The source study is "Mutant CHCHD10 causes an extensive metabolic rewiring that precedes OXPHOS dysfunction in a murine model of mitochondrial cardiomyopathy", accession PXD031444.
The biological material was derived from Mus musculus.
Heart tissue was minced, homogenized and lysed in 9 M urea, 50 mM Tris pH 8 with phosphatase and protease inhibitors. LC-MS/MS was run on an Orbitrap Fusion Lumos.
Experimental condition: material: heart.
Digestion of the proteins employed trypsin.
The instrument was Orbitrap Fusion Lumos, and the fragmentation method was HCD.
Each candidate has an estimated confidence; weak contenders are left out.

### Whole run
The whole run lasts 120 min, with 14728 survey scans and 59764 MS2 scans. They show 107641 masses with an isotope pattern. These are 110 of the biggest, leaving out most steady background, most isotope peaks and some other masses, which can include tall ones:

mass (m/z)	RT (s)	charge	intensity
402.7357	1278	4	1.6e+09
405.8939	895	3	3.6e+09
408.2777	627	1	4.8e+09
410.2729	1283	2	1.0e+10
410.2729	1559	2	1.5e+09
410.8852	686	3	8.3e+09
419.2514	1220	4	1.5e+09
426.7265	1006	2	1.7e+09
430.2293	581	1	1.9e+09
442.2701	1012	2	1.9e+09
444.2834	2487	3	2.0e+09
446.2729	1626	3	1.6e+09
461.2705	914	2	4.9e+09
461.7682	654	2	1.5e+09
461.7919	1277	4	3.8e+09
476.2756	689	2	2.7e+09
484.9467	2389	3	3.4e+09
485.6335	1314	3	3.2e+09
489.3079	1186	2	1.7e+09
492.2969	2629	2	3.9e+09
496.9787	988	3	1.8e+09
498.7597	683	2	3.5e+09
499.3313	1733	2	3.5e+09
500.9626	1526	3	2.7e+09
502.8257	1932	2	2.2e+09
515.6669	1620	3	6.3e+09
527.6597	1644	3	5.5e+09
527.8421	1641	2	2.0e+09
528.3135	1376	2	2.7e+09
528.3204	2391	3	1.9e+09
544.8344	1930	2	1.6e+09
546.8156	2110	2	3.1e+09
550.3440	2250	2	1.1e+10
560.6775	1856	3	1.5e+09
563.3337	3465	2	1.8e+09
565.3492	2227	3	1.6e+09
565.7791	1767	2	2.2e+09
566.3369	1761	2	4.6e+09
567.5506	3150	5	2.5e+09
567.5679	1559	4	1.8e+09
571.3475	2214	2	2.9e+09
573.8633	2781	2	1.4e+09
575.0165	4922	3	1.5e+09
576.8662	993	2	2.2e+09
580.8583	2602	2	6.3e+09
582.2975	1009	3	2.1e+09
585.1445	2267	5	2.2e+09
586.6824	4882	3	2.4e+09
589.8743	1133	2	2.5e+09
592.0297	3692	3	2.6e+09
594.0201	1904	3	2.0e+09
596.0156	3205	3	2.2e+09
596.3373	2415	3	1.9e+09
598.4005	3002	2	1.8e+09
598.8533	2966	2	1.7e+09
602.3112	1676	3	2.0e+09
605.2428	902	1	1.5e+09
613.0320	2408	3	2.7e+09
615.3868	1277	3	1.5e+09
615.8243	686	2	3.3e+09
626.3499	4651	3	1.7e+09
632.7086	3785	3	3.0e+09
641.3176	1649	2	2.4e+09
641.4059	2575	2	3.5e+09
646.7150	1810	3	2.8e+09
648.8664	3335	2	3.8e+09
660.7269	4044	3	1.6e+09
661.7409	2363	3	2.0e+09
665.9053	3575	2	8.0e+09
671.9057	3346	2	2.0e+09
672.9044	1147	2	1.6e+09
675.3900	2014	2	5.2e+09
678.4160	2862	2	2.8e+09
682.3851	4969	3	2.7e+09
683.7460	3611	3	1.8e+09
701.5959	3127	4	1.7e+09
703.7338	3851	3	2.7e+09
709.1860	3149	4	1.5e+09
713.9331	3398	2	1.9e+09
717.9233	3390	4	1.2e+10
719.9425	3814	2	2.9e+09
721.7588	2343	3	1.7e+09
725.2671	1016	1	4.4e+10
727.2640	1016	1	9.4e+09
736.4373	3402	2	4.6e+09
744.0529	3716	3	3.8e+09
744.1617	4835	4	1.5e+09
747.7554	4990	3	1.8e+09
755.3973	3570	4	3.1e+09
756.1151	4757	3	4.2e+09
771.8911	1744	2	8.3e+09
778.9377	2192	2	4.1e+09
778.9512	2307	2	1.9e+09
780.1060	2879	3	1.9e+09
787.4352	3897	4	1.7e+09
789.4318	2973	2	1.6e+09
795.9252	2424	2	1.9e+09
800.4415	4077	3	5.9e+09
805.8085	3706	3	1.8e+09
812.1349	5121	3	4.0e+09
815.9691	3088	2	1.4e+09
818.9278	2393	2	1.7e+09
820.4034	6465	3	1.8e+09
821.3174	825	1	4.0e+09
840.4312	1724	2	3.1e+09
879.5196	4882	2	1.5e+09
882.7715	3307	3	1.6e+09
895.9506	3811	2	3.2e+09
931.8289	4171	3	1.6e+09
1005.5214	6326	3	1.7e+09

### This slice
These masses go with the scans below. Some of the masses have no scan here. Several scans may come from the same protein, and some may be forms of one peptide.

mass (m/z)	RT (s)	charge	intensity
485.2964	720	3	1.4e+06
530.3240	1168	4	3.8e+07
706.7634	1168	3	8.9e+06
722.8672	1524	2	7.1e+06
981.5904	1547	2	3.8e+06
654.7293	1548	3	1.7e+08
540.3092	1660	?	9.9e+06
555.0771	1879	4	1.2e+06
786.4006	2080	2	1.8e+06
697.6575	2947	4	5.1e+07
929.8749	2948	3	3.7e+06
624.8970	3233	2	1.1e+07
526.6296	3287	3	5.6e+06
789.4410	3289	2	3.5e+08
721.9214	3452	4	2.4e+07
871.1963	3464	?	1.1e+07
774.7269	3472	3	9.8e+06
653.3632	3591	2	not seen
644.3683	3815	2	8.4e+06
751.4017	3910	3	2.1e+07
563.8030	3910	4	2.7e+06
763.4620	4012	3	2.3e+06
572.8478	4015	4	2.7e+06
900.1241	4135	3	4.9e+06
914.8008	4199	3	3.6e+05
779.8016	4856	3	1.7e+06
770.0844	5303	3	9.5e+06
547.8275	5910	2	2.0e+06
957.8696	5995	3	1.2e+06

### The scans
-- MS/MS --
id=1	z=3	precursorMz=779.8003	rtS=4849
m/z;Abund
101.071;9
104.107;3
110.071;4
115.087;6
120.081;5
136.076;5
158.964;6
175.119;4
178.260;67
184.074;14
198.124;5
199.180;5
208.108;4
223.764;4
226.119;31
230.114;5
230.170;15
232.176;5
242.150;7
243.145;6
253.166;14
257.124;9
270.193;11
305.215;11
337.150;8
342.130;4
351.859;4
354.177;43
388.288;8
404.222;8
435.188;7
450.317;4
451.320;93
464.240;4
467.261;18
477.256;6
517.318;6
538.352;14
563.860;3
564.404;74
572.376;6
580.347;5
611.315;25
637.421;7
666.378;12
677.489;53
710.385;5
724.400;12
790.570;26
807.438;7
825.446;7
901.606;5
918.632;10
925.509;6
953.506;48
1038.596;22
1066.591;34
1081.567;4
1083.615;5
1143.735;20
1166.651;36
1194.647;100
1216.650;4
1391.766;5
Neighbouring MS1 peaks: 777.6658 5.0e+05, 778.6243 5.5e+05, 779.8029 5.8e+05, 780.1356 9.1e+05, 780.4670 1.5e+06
Suggested sequence: LRPEDITQIQPQQLLLK[TMTpro] - very high, 99%
Peak labels: 451.320 is y1, 564.404 is y2, 677.489 is y3, 790.570 is y4, 918.632 is y5, 1143.735 is y7, 572.376 is y7^2, 270.193 is b2, 611.315 is b5, 724.400 is b6, 825.446 is b7, 953.506 is b8, 477.256 is b8^2, 1066.591 is b9, 1194.647 is b10, 710.385 is b12^2, 901.606 is y5-NH3, 563.860 is y7-NH3^2, 253.166 is b2-NH3, 175.119 is b3-H2O^2, 807.438 is b7-H2O, 404.222 is b7-H2O^2, 925.509 is a8, 1038.596 is a9, 1166.651 is a10, 198.124 is internal QP-CO, 226.119 is internal QP, 230.114 is internal TQ, 242.150 is internal QI, 257.124 is internal QQ, 342.130 is internal PED, 354.177 is internal QPQ, 467.261 is internal QIQP, 580.347 is internal PQQLL, 101.071 is imm(Q), 305.215 is whole tag

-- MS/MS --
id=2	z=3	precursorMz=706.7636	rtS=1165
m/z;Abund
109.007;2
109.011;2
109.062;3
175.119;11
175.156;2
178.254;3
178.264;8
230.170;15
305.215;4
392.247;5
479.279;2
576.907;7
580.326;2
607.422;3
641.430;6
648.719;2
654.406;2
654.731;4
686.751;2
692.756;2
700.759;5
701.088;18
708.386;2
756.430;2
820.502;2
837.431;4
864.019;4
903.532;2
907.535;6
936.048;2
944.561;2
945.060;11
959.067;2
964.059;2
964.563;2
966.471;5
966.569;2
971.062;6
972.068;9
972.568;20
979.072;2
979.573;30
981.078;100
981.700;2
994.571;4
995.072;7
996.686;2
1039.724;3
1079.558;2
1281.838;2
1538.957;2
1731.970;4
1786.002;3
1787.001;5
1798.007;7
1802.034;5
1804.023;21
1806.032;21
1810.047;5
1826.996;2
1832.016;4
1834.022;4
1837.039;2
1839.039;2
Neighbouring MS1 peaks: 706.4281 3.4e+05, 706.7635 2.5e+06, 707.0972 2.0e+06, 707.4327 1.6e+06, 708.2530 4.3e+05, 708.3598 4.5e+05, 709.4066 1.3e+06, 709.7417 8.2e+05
Suggested sequence: [TMTpro]-SSTQEEIK[TMTpro]K[TMTpro]R - very high, 99%
Peak labels: 175.119 is y1, 607.422 is y2, 1039.724 is y3, 576.907 is y4^2, 641.430 is y5^2, 1538.957 is y7, 820.502 is y8^2, 864.019 is y9^2, 392.247 is b1, 479.279 is b2, 580.326 is b3, 708.386 is b4, 837.431 is b5, 966.471 is b6, 1079.558 is b7, 756.430 is b8^2, 700.759 is parent-H2O^3, 701.088 is parent-NH3^3, 305.215 is whole tag

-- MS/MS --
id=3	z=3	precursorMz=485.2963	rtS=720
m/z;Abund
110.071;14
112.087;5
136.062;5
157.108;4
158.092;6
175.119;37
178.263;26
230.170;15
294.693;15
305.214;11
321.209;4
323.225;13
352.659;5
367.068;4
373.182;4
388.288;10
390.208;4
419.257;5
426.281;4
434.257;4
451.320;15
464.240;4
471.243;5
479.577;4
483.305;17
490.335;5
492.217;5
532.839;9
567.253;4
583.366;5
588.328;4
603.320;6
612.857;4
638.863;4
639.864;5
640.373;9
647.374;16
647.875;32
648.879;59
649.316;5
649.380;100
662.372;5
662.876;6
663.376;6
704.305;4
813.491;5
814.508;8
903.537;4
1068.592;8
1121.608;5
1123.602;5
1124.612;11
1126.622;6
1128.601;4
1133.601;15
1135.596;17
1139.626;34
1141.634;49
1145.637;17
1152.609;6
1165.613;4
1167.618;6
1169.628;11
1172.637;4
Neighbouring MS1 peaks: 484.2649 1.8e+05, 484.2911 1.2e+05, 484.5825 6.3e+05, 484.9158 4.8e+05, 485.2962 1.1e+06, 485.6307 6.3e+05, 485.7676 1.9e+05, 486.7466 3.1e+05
Suggested sequence: [TMTpro]-NK[TMTpro]NVTNR - high, 90%
Peak labels: 175.119 is y1, 390.208 is y3, 603.320 is y5, 419.257 is b1, 426.281 is b2^2, 483.305 is b3^2, 532.839 is b4^2, 583.366 is b5^2, 157.108 is y1-H2O, 158.092 is y1-NH3, 373.182 is y3-NH3, 112.087 is imm(R-NH3), 305.214 is whole tag

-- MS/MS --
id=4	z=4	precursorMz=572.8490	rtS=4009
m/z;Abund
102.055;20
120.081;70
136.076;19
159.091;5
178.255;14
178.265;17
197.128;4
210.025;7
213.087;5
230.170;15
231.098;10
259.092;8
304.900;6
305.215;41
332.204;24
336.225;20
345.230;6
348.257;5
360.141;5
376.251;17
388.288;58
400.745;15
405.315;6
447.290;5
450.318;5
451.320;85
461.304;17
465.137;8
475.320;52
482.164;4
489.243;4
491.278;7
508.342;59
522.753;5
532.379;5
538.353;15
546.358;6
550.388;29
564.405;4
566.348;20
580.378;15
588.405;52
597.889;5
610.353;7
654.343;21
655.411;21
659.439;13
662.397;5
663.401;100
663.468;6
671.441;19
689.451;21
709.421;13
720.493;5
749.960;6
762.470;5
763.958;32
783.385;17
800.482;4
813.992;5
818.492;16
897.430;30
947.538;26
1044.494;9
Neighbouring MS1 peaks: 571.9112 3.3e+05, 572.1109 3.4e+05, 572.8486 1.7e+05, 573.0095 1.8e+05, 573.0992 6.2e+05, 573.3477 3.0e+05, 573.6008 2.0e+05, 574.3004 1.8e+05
Suggested sequence: [TMTpro]-AVITEEFK[TMTpro]VPDK[TMTpro] - very high, 99%
Peak labels: 451.320 is y1, 566.348 is y2, 663.401 is y3, 332.204 is y3^2, 762.470 is y4, 597.889 is y5^2, 376.251 is b1, 475.320 is b2, 588.405 is b3, 689.451 is b4, 818.492 is b5, 947.538 is b6, 763.958 is b8^2, 671.441 is b4-H2O, 348.257 is a1, 197.128 is internal VP, 213.087 is internal PD, 231.098 is internal TE, 259.092 is internal EE, 360.141 is internal TEE, 532.379 is internal K[TMTpro]V, 580.378 is internal FK[TMTpro], 709.421 is internal EFK[TMTpro], 102.055 is imm(E), 120.081 is imm(F), 305.215 is whole tag

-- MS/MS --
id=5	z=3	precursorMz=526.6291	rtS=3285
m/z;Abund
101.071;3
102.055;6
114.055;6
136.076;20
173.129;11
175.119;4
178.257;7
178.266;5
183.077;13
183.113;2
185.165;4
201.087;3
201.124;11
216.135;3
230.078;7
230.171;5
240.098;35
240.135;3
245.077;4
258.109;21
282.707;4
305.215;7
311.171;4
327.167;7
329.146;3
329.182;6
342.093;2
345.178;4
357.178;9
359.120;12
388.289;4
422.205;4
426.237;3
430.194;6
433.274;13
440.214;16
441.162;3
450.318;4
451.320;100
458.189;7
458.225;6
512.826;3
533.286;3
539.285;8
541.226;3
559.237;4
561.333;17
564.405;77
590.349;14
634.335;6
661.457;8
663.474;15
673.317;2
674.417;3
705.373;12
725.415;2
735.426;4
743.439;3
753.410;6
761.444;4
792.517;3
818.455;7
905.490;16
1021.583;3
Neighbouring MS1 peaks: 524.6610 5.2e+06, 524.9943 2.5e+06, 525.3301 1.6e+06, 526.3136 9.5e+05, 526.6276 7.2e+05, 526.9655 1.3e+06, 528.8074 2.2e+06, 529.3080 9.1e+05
Suggested sequence: [Acetyl]-ASGVTVNDEVIK[TMTpro] - very high, 99%
Peak labels: 451.320 is y1, 564.405 is y2, 282.707 is y2^2, 663.474 is y3, 792.517 is y4, 1021.583 is y6, 114.055 is b1, 201.087 is b2, 258.109 is b3, 357.178 is b4, 458.225 is b5, 183.077 is b2-H2O, 240.098 is b3-H2O, 440.214 is b5-H2O, 539.285 is b6-H2O, 329.182 is a4, 173.129 is internal VT-CO, 183.113 is internal VT-H2O, 201.124 is internal VT, 230.078 is internal ND, 245.077 is internal DE, 329.146 is internal VND, 345.178 is internal SGVT, 359.120 is internal NDE, 430.194 is internal TVND, 458.189 is internal VNDE, 102.055 is imm(E), 305.215 is whole tag

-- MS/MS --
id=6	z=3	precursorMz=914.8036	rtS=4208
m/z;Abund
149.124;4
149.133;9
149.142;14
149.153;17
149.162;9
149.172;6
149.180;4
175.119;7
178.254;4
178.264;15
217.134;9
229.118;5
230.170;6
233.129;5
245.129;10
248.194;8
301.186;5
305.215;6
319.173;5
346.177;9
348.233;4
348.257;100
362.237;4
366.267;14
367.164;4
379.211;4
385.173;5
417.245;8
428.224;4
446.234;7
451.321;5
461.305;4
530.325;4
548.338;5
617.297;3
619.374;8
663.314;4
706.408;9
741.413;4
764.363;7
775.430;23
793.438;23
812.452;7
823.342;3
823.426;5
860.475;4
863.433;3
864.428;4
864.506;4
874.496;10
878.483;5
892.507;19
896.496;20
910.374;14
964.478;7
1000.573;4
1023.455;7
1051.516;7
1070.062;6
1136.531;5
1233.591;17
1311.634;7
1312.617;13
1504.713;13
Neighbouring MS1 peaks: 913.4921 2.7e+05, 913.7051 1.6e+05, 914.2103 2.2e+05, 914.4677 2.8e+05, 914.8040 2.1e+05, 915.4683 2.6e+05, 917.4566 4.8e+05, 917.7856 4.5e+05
Suggested sequence: [TMTpro]-GVSASSVPFTPSSPLLSC[Carbamidomethyl]SQEGSR at M+1 - very high, 99%
Peak labels: 175.119 is y1, 319.173 is y3, 663.314 is y6, 823.342 is y7, 910.374 is y8, 1023.455 is y9, 1136.531 is y10, 1233.591 is y11, 617.297 is y11^2, 1504.713 is y14, 362.237 is b1, 461.305 is b2, 548.338 is b3, 619.374 is b4, 706.408 is b5, 793.438 is b6, 892.507 is b7, 245.129 is y2-NH3, 530.325 is b3-H2O, 775.430 is b6-H2O, 874.496 is b7-H2O, 864.506 is a7, 346.177 is internal PFT, 305.215 is whole tag

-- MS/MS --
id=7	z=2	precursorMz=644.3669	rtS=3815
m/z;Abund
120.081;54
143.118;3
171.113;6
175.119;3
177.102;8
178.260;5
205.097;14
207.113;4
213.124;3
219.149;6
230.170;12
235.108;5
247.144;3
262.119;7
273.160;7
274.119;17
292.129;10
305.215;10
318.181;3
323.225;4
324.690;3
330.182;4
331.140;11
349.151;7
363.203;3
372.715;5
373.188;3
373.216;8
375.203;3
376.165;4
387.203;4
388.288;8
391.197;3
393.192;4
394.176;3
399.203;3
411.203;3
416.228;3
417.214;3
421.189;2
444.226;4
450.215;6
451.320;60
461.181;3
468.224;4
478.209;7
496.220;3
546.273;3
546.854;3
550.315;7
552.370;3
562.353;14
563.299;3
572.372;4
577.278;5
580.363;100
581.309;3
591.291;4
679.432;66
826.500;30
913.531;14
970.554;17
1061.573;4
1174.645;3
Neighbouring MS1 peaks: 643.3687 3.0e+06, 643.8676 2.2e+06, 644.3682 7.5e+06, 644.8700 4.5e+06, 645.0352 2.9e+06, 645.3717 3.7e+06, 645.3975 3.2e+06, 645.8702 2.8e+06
Suggested sequence: IGFGSFVEK[TMTpro] - high, 95%
Peak labels: 451.320 is y1, 580.363 is y2, 679.432 is y3, 826.500 is y4, 913.531 is y5, 970.554 is y6, 1174.645 is y8, 171.113 is b2, 318.181 is b3, 375.203 is b4, 562.353 is y2-H2O, 550.315 is y7-H2O^2, 444.226 is b5-H2O, 591.291 is b6-H2O, 143.118 is a2, 177.102 is internal GF-CO, 205.097 is internal GF, 207.113 is internal SF-CO, 219.149 is internal FV-CO, 235.108 is internal SF, 247.144 is internal FV, 262.119 is internal GFG, 274.119 is internal FGS-H2O, 292.129 is internal FGS, 349.151 is internal GFGS, 391.197 is internal GSFV, 120.081 is imm(F), 305.215 is whole tag

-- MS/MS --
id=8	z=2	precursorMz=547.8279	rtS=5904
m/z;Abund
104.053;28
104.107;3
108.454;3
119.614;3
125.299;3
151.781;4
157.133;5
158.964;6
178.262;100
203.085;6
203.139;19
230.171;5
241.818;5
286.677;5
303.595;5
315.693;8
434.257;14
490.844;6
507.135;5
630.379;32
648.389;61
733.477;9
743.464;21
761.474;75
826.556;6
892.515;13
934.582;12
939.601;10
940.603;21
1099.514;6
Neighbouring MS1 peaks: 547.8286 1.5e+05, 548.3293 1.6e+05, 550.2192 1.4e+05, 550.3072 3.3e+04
Suggested sequence: unidentified

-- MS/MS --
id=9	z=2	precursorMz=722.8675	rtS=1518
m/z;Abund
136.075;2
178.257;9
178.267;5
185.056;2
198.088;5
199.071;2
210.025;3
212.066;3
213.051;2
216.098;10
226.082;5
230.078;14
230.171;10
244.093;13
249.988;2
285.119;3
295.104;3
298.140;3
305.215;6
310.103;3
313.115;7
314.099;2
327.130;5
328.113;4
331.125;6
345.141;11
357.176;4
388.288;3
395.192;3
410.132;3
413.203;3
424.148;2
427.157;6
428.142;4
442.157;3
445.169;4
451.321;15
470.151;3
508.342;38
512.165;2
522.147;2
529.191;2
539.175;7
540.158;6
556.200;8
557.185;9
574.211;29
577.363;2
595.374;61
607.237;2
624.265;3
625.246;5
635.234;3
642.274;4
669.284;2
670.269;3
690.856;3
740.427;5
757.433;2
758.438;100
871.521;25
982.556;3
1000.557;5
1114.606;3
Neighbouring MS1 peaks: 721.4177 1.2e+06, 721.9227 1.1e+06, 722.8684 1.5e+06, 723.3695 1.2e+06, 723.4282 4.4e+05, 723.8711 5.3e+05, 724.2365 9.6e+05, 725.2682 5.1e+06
Suggested sequence: DNTNEIYSGK[TMTpro] - very high, 99%
Peak labels: 451.321 is y1, 508.342 is y2, 595.374 is y3, 758.438 is y4, 871.521 is y5, 1000.557 is y6, 1114.606 is y7, 230.078 is b2, 331.125 is b3, 445.169 is b4, 574.211 is b5, 577.363 is y3-H2O, 740.427 is y4-H2O, 982.556 is y6-H2O, 212.066 is b2-H2O, 213.051 is b2-NH3, 313.115 is b3-H2O, 314.099 is b3-NH3, 427.157 is b4-H2O, 428.142 is b4-NH3, 556.200 is b5-H2O, 557.185 is b5-NH3, 669.284 is b6-H2O, 670.269 is b6-NH3, 198.088 is internal NT-H2O, 216.098 is internal NT, 226.082 is internal NE-H2O, 244.093 is internal NE, 327.130 is internal TNE-H2O, 345.141 is internal TNE, 357.176 is internal NEI, 136.075 is imm(Y), 305.215 is whole tag

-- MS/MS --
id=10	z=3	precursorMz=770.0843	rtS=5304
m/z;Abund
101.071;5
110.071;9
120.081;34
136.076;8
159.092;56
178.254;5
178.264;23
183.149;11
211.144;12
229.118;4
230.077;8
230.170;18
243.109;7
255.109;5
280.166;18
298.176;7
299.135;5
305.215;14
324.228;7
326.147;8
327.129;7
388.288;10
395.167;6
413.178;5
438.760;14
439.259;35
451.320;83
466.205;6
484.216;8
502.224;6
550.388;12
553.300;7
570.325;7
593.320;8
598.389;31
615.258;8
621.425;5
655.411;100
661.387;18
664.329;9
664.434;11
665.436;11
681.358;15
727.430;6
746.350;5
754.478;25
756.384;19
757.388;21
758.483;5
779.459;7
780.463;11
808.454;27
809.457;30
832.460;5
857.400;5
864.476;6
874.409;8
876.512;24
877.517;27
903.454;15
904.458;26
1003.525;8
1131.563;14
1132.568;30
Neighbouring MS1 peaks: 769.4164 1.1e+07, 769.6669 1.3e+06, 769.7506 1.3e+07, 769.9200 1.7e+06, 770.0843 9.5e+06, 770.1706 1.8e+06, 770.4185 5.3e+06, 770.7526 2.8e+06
Suggested sequence: AGGSASAMLQPLLDNQVGFK[TMTpro] - high, 90%
Peak labels: 451.320 is y1, 598.389 is y2, 655.411 is y3, 754.478 is y4, 502.224 is b7, 746.350 is b9, 874.409 is b10, 255.109 is b4-H2O, 326.147 is b5-H2O, 413.178 is b6-H2O, 484.216 is b7-H2O, 615.258 is b8-H2O, 101.071 is a2, 324.228 is internal PLL, 439.259 is internal PLLD, 553.300 is internal PLLDN, 681.358 is internal PLLDNQ, 120.081 is imm(F), 305.215 is whole tag

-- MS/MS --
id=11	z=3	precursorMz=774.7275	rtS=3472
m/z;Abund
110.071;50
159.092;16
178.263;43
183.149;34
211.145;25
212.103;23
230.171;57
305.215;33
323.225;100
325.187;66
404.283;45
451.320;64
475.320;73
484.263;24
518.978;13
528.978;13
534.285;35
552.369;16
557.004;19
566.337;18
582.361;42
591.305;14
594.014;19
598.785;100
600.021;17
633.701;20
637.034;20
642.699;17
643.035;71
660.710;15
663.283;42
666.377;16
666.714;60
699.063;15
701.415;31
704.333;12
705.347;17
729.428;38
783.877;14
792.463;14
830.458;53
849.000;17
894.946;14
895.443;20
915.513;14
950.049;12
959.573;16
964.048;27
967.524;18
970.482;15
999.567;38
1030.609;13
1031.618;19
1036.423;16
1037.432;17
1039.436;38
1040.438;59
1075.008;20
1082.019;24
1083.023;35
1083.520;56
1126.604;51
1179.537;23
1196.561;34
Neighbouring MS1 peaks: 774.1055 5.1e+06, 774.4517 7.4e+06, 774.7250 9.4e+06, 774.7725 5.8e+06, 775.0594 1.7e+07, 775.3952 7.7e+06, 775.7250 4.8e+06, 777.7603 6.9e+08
Suggested sequence: [TMTpro]-NDGNYRGDPNWFMK[TMTpro] - very high, 99%
Peak labels: 451.320 is y1, 582.361 is y2, 729.428 is y3, 915.513 is y4, 1126.604 is y6, 894.946 is y12^2, 534.285 is b2, 591.305 is b3, 705.347 is b4, 1196.561 is b8, 598.785 is b8^2, 704.333 is b10^2, 1179.537 is b8-NH3, 159.092 is imm(W), 305.215 is whole tag, 895.443 is y12^2 M+1

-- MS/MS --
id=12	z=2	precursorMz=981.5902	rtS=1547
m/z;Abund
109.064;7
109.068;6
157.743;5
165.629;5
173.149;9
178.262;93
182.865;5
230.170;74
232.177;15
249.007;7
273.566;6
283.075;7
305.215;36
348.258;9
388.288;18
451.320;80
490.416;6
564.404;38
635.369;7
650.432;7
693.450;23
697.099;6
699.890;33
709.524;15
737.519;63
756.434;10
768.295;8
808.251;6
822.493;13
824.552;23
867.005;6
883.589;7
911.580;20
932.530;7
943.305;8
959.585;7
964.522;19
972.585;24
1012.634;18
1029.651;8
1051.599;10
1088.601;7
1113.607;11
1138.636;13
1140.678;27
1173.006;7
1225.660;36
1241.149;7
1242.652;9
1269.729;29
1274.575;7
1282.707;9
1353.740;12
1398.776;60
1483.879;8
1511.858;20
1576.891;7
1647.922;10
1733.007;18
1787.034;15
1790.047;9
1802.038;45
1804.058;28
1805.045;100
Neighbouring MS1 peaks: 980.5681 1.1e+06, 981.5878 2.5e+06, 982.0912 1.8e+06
Suggested sequence: [TMTpro]-K[TMTpro]SSTQEEIK[TMTpro] - very high, 99%
Peak labels: 451.320 is y1, 564.404 is y2, 693.450 is y3, 822.493 is y4, 1051.599 is y6, 1138.636 is y7, 1225.660 is y8, 737.519 is b1, 824.552 is b2, 911.580 is b3, 1012.634 is b4, 1140.678 is b5, 1269.729 is b6, 635.369 is b6^2, 1398.776 is b7, 699.890 is b7^2, 1511.858 is b8, 756.434 is b8^2, 932.530 is y5-H2O, 709.524 is a1, 883.589 is a3, 972.585 is parent-H2O^2, 305.215 is whole tag

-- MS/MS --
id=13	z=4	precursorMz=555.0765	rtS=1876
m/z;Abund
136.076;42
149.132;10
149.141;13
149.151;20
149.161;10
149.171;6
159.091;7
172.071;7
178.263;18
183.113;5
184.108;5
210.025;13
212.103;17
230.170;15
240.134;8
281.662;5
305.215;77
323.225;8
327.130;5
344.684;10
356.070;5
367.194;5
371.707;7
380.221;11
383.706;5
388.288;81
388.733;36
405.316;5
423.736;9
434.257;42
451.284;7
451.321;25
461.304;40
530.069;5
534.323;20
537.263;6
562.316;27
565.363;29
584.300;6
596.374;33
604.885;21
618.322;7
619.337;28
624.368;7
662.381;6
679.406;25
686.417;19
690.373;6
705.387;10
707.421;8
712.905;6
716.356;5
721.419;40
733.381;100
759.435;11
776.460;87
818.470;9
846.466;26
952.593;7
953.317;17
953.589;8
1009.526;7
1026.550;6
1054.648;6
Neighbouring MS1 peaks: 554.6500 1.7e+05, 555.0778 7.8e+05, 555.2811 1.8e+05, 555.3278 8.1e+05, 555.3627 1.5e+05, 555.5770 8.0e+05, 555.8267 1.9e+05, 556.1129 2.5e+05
Suggested sequence: [TMTpro]-EQGNIYK[TMTpro]PNNK[TMTpro] - very high, 99%
Peak labels: 451.321 is y1, 565.363 is y2, 679.406 is y3, 776.460 is y4, 388.733 is y4^2, 604.885 is y5^2, 686.417 is y6^2, 434.257 is b1, 562.316 is b2, 619.337 is b3, 733.381 is b4, 846.466 is b5, 1009.526 is b6, 721.419 is b7^2, 662.381 is y3-NH3, 759.435 is y4-NH3, 380.221 is y4-NH3^2, 596.374 is y5-NH3^2, 716.356 is b4-NH3, 712.905 is b7-NH3^2, 534.323 is a2, 705.387 is a4, 818.470 is a5, 172.071 is internal GN, 184.108 is internal PN-CO, 212.103 is internal PN, 136.076 is imm(Y), 305.215 is whole tag

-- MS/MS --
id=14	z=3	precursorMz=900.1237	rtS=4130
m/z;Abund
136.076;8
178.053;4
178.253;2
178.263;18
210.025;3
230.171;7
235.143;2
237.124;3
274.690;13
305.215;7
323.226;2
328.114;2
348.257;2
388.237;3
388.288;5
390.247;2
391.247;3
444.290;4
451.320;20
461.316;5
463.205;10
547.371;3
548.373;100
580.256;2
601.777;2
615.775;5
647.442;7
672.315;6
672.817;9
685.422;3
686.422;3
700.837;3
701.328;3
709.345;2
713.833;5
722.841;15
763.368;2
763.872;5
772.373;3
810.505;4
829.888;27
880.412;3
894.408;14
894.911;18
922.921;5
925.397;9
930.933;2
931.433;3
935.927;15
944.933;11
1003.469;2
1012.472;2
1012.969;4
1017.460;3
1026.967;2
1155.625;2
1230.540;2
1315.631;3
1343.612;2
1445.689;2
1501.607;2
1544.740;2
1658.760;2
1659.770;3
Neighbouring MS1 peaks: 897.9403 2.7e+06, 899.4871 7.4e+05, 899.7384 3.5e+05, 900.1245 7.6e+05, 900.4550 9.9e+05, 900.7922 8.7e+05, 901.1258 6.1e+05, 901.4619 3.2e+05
Suggested sequence: no confident match

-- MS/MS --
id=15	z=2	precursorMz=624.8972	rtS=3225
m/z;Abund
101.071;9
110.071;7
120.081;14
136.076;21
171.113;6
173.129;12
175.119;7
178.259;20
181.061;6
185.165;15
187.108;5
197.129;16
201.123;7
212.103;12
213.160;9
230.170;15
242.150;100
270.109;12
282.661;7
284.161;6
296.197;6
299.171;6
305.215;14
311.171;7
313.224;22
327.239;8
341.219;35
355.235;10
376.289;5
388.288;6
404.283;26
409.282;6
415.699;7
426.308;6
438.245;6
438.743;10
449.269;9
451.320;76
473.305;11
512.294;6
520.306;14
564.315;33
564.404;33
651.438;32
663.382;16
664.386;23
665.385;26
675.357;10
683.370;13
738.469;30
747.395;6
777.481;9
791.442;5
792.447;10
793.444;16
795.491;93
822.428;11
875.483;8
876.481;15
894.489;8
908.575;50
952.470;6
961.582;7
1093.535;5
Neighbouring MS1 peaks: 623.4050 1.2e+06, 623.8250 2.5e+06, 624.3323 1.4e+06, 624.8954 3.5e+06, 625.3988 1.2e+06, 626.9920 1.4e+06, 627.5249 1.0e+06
Suggested sequence: GALVLGSSLK[TMTpro] - very high, 99%
Peak labels: 451.320 is y1, 564.404 is y2, 651.438 is y3, 738.469 is y4, 795.491 is y5, 908.575 is y6, 242.150 is b3, 341.219 is b4, 777.481 is y5-H2O, 101.071 is a2, 313.224 is a4, 171.113 is internal LG, 173.129 is internal SL-CO, 185.165 is internal LV-CO, 201.123 is internal SL, 213.160 is internal LV, 305.215 is whole tag

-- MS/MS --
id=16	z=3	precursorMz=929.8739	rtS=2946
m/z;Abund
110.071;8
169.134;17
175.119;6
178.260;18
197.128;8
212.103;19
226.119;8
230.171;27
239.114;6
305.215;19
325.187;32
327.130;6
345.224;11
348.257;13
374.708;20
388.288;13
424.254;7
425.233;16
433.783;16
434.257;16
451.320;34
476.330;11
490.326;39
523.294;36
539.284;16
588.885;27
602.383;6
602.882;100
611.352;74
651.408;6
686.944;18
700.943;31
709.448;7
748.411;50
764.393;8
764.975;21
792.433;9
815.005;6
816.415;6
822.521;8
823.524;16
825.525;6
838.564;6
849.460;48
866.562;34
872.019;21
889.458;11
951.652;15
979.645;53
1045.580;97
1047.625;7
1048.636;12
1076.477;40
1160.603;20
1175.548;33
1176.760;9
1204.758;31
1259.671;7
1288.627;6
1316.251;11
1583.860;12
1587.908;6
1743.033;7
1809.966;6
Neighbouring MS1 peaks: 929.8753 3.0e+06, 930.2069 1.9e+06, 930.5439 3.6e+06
Suggested sequence: [TMTpro]-EK[TMTpro]LPQPVQVDPVTHC[Carbamidomethyl]K[TMTpro] - very high, 99%
Peak labels: 451.320 is y1, 611.352 is y2, 748.411 is y3, 374.708 is y3^2, 849.460 is y4, 425.233 is y4^2, 1045.580 is y6, 523.294 is y6^2, 1160.603 is y7, 1259.671 is y8, 1583.860 is y11, 792.433 is y11^2, 434.257 is b1, 866.562 is b2, 433.783 is b2^2, 979.645 is b3, 490.326 is b3^2, 1204.758 is b5, 602.882 is b5^2, 651.408 is b6^2, 700.943 is b7^2, 764.975 is b8^2, 1743.033 is b10, 872.019 is b10^2, 838.564 is a2, 951.652 is a3, 1176.760 is a5, 169.134 is internal PV-CO, 197.128 is internal PV, 226.119 is internal PQ, 239.114 is internal TH, 325.187 is internal QPV, 424.254 is internal PVQV, 539.284 is internal PVQVD, 110.071 is imm(H), 305.215 is whole tag

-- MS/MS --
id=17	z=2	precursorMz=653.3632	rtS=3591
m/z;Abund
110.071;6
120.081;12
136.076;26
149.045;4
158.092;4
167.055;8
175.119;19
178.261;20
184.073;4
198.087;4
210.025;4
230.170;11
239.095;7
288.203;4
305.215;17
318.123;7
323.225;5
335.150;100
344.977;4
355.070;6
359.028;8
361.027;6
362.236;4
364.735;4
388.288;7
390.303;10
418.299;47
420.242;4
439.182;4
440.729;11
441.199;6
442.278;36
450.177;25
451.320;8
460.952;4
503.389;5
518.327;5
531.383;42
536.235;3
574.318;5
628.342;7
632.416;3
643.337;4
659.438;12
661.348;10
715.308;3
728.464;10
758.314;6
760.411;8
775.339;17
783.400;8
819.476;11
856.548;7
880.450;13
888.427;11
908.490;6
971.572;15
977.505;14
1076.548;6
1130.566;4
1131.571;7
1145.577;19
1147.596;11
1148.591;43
Suggested sequence: [TMTpro]-LLPLN[Deamidated]DC[Carbamidomethyl]R - very high, 98%
Peak labels: 175.119 is y1, 335.150 is y2, 450.177 is y3, 775.339 is y6, 888.427 is y7, 418.299 is b1, 531.383 is b2, 856.548 is b5, 971.572 is b6, 158.092 is y1-NH3, 318.123 is y2-NH3, 758.314 is y6-NH3, 390.303 is a1, 503.389 is a2, 441.199 is internal PLN[Deamidated]D, 305.215 is whole tag

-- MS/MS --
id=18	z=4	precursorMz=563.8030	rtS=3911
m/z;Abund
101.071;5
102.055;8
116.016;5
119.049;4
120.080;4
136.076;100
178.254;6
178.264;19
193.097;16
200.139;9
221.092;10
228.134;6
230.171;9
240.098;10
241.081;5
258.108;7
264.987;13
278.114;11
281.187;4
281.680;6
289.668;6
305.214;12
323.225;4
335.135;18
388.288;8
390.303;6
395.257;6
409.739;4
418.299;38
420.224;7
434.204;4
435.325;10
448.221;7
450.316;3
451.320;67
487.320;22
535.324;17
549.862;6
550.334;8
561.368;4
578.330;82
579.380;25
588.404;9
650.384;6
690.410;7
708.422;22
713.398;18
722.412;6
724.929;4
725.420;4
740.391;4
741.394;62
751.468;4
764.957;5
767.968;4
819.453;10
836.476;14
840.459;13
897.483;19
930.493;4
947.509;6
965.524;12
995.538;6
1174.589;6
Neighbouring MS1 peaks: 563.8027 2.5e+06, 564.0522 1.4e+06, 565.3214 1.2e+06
Suggested sequence: [TMTpro]-LC[Carbamidomethyl]YVGYNIEQEQK[TMTpro] - very high, 99%
Peak labels: 451.320 is y1, 579.380 is y2, 708.422 is y3, 836.476 is y4, 965.524 is y5, 418.299 is b1, 578.330 is b2, 741.394 is b3, 840.459 is b4, 897.483 is b5, 1174.589 is b7, 561.368 is y2-H2O, 281.680 is y2-NH3^2, 690.410 is y3-H2O, 819.453 is y4-NH3, 409.739 is y4-H2O^2, 947.509 is y5-H2O, 390.303 is a1, 550.334 is a2, 713.398 is a3, 193.097 is internal GY-CO, 200.139 is internal NI-CO, 221.092 is internal GY, 228.134 is internal NI, 240.098 is internal EQ-H2O, 258.108 is internal EQ, 278.114 is internal YN, 335.135 is internal GYN, 434.204 is internal VGYN, 448.221 is internal GYNI, 101.071 is imm(Q), 102.055 is imm(E), 136.076 is imm(Y), 305.214 is whole tag

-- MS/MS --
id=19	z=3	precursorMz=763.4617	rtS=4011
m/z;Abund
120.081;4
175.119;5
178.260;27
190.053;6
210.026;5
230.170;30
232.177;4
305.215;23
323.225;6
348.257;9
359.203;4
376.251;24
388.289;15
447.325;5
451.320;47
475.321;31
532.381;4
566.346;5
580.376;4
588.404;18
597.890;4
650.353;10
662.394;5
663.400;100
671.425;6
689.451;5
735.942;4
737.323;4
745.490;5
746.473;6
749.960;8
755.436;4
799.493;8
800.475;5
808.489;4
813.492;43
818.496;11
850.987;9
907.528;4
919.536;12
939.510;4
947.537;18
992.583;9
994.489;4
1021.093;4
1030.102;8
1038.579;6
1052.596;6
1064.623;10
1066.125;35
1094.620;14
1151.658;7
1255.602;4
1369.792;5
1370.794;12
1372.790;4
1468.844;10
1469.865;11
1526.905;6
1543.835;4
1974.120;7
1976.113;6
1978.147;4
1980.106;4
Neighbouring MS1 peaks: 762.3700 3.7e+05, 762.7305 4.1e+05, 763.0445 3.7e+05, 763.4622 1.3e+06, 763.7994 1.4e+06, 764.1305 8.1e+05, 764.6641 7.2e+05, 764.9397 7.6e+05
The same neutral mass as scan 4, at another charge and at about the same time. Recurring here: that scan's b3, b4, b5, b6, y1, y2, y3 and y5^2.
Suggested sequence: [TMTpro]-AVITEEFK[TMTpro]VPDK[TMTpro] - very high, 99%
Peak labels: 451.320 is y1, 566.346 is y2, 663.400 is y3, 597.890 is y5^2, 671.425 is y6^2, 735.942 is y7^2, 800.475 is y8^2, 850.987 is y9^2, 907.528 is y10^2, 376.251 is b1, 475.321 is b2, 588.404 is b3, 689.451 is b4, 818.496 is b5, 947.537 is b6, 1094.620 is b7, 1526.905 is b8, 813.492 is b9^2, 919.536 is b11^2, 755.436 is b8-NH3^2, 348.257 is a1, 447.325 is a2, 532.381 is internal K[TMTpro]V, 580.376 is internal FK[TMTpro], 808.489 is internal EFK[TMTpro]V, 120.081 is imm(F), 305.215 is whole tag

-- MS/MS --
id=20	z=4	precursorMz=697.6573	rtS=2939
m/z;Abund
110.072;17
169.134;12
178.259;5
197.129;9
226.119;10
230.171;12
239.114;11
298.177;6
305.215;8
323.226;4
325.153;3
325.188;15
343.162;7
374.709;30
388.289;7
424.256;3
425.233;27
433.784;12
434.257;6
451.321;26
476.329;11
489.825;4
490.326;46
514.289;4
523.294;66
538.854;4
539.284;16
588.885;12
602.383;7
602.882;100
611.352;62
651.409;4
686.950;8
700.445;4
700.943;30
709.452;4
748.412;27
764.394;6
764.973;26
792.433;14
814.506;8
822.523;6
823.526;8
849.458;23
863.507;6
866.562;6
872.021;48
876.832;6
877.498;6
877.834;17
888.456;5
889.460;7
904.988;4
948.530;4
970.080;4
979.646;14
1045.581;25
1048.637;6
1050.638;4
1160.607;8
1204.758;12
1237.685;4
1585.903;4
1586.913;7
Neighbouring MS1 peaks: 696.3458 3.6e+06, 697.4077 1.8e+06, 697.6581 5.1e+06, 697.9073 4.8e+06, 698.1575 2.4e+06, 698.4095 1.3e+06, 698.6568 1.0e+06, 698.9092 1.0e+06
The same neutral mass as scan 16, at another charge and at about the same time. Shared peaks include scan 16's y3, y3^2, y4, y4^2, y6, y6^2, y7 and y11^2.
Suggested sequence: [TMTpro]-EK[TMTpro]LPQPVQVDPVTHC[Carbamidomethyl]K[TMTpro] - very high, 99%
Peak labels: 451.321 is y1, 611.352 is y2, 748.412 is y3, 374.709 is y3^2, 849.458 is y4, 425.233 is y4^2, 948.530 is y5, 1045.581 is y6, 523.294 is y6^2, 1160.607 is y7, 792.433 is y11^2, 904.988 is y13^2, 434.257 is b1, 866.562 is b2, 433.784 is b2^2, 979.646 is b3, 490.326 is b3^2, 538.854 is b4^2, 1204.758 is b5, 602.882 is b5^2, 651.409 is b6^2, 700.943 is b7^2, 764.973 is b8^2, 814.506 is b9^2, 872.021 is b10^2, 970.080 is b12^2, 514.289 is y6-H2O^2, 863.507 is b10-NH3^2, 169.134 is internal PV-CO, 197.129 is internal PV, 226.119 is internal PQ, 239.114 is internal TH, 298.177 is internal PVT, 325.188 is internal QPV, 343.162 is internal QVD, 424.256 is internal PVQV, 539.284 is internal PVQVD, 110.072 is imm(H), 305.215 is whole tag

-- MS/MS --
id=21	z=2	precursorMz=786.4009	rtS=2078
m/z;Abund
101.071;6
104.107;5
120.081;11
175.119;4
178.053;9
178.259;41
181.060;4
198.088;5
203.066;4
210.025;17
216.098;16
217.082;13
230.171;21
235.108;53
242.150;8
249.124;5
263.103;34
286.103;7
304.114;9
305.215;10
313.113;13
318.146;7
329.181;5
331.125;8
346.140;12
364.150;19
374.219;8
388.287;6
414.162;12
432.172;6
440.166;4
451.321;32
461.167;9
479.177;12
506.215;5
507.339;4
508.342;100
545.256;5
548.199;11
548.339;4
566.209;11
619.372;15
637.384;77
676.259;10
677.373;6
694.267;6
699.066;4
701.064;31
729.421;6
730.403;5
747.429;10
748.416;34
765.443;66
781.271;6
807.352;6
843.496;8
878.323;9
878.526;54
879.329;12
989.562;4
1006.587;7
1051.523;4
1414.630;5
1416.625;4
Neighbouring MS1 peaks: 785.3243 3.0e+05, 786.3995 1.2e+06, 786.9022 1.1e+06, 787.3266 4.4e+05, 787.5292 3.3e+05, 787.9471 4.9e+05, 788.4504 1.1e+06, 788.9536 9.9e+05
Suggested sequence: DFTDSQLQEGK[TMTpro] - very high, 99%
Peak labels: 451.321 is y1, 508.342 is y2, 637.384 is y3, 765.443 is y4, 878.526 is y5, 1006.587 is y6, 263.103 is b2, 364.150 is b3, 479.177 is b4, 566.209 is b5, 694.267 is b6, 807.352 is b7, 619.372 is y3-H2O, 747.429 is y4-H2O, 748.416 is y4-NH3, 989.562 is y6-NH3, 346.140 is b3-H2O, 461.167 is b4-H2O, 548.199 is b5-H2O, 676.259 is b6-H2O, 235.108 is a2, 198.088 is internal SQ-H2O, 203.066 is internal DS, 216.098 is internal SQ, 217.082 is internal TD, 242.150 is internal QL, 249.124 is internal FT, 286.103 is internal TDS-H2O, 304.114 is internal TDS, 313.113 is internal DSQ-H2O, 329.181 is internal SQL, 331.125 is internal DSQ, 432.172 is internal TDSQ, 101.071 is imm(Q), 120.081 is imm(F), 305.215 is whole tag

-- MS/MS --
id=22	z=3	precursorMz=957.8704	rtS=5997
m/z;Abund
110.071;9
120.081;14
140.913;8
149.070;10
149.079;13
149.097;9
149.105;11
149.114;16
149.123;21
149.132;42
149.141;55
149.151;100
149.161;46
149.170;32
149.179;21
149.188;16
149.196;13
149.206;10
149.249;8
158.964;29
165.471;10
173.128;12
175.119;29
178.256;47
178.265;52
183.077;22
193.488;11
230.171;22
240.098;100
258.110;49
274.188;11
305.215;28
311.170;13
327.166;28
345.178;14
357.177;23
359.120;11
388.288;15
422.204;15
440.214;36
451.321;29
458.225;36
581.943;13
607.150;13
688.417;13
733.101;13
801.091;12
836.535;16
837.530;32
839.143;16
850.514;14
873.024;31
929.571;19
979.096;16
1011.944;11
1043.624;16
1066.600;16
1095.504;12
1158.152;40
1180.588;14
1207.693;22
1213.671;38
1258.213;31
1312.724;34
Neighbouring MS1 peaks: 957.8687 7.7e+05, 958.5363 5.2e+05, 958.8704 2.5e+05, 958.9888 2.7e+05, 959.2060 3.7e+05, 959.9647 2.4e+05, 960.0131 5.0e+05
Relative to scan 5, the neutral mass is about 1293.72 Da heavier. Recurring here: that scan's b3, b4 and b5. Shifted by that mass, divided by the ion's charge: scan 5's y2^2 to 929.571 (y10^2 here).
Suggested sequence: [Acetyl]-ASGVTVNDEVIK[TMTpro]VFNDMK[TMTpro]VR - very high, 99%
Peak labels: 175.119 is y1, 274.188 is y2, 837.530 is y4, 1066.600 is y6, 1213.671 is y7, 873.024 is y9^2, 929.571 is y10^2, 979.096 is y11^2, 1043.624 is y12^2, 1158.152 is y14^2, 1207.693 is y15^2, 1258.213 is y16^2, 258.110 is b3, 357.177 is b4, 458.225 is b5, 183.077 is b2-H2O, 240.098 is b3-H2O, 440.214 is b5-H2O, 345.178 is internal SGVT, 359.120 is internal NDE, 120.081 is imm(F), 305.215 is whole tag

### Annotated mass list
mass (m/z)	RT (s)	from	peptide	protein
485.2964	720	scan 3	[TMTpro]-NK[TMTpro]NVTNR	Itgb1
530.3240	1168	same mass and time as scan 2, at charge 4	[TMTpro]-SSTQEEIK[TMTpro]K[TMTpro]R	Cfl2
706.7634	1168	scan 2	[TMTpro]-SSTQEEIK[TMTpro]K[TMTpro]R	Cfl2
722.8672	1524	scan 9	DNTNEIYSGK[TMTpro]	Itgb1
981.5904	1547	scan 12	[TMTpro]-K[TMTpro]SSTQEEIK[TMTpro]	Cfl2
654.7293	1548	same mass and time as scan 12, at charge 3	[TMTpro]-K[TMTpro]SSTQEEIK[TMTpro]	Cfl2
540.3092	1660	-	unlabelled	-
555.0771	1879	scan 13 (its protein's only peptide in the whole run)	[TMTpro]-EQGNIYK[TMTpro]PNNK[TMTpro]	Cav1 (rests on one peptide)
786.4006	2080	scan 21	DFTDSQLQEGK[TMTpro]	Tagln
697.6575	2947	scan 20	[TMTpro]-EK[TMTpro]LPQPVQVDPVTHC[Carbamidomethyl]K[TMTpro]	Itgb1
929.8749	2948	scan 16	[TMTpro]-EK[TMTpro]LPQPVQVDPVTHC[Carbamidomethyl]K[TMTpro]	Itgb1
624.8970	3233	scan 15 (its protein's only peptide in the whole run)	GALVLGSSLK[TMTpro]	Gyg1 (rests on one peptide)
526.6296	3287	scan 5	[Acetyl]-ASGVTVNDEVIK[TMTpro]	Cfl2
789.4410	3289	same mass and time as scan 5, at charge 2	[Acetyl]-ASGVTVNDEVIK[TMTpro]	Cfl2
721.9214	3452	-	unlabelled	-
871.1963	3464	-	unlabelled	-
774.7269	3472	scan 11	[TMTpro]-NDGNYRGDPNWFMK[TMTpro]	Tagln
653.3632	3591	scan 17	[TMTpro]-LLPLN[Deamidated]DC[Carbamidomethyl]R	Cfl2
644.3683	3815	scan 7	IGFGSFVEK[TMTpro]	Itgb1 (or a close relative)
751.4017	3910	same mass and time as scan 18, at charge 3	[TMTpro]-LC[Carbamidomethyl]YVGYNIEQEQK[TMTpro]	Actr2
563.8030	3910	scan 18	[TMTpro]-LC[Carbamidomethyl]YVGYNIEQEQK[TMTpro]	Actr2
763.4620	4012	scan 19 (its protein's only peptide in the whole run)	[TMTpro]-AVITEEFK[TMTpro]VPDK[TMTpro]	Fubp3 (rests on one peptide)
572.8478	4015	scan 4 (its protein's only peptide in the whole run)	[TMTpro]-AVITEEFK[TMTpro]VPDK[TMTpro]	Fubp3 (rests on one peptide)
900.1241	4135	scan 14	unlabelled	-
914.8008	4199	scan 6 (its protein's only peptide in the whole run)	[TMTpro]-GVSASSVPFTPSSPLLSC[Carbamidomethyl]SQEGSR at M+1	Git1 (rests on one peptide)
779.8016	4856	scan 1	LRPEDITQIQPQQLLLK[TMTpro]	Itgb1
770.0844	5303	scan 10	AGGSASAMLQPLLDNQVGFK[TMTpro]	Psmb1
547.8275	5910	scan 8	unlabelled	-
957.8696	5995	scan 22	[Acetyl]-ASGVTVNDEVIK[TMTpro]VFNDMK[TMTpro]VR	Cfl2

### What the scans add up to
- Scans 1, 3, 7, 9, 16 and 20: 5 peptides of Integrin beta-1 (Itgb1, P09055). These scans cover residues 92-98, 106-122, 182-190, 542-551 and 677-692 of its 798 residues. 1 of the peptides could also come from a close relative.
- Scans 2, 5, 12, 17 and 22: 5 peptides of Cofilin-2 (Cfl2, P45591). These scans cover residues 2-32 and 74-81 of its 166 residues.
- Scans 11 and 21: 2 peptides of Transgelin (Tagln, P37804). These scans cover residues 141-154 and 162-172 of its 201 residues.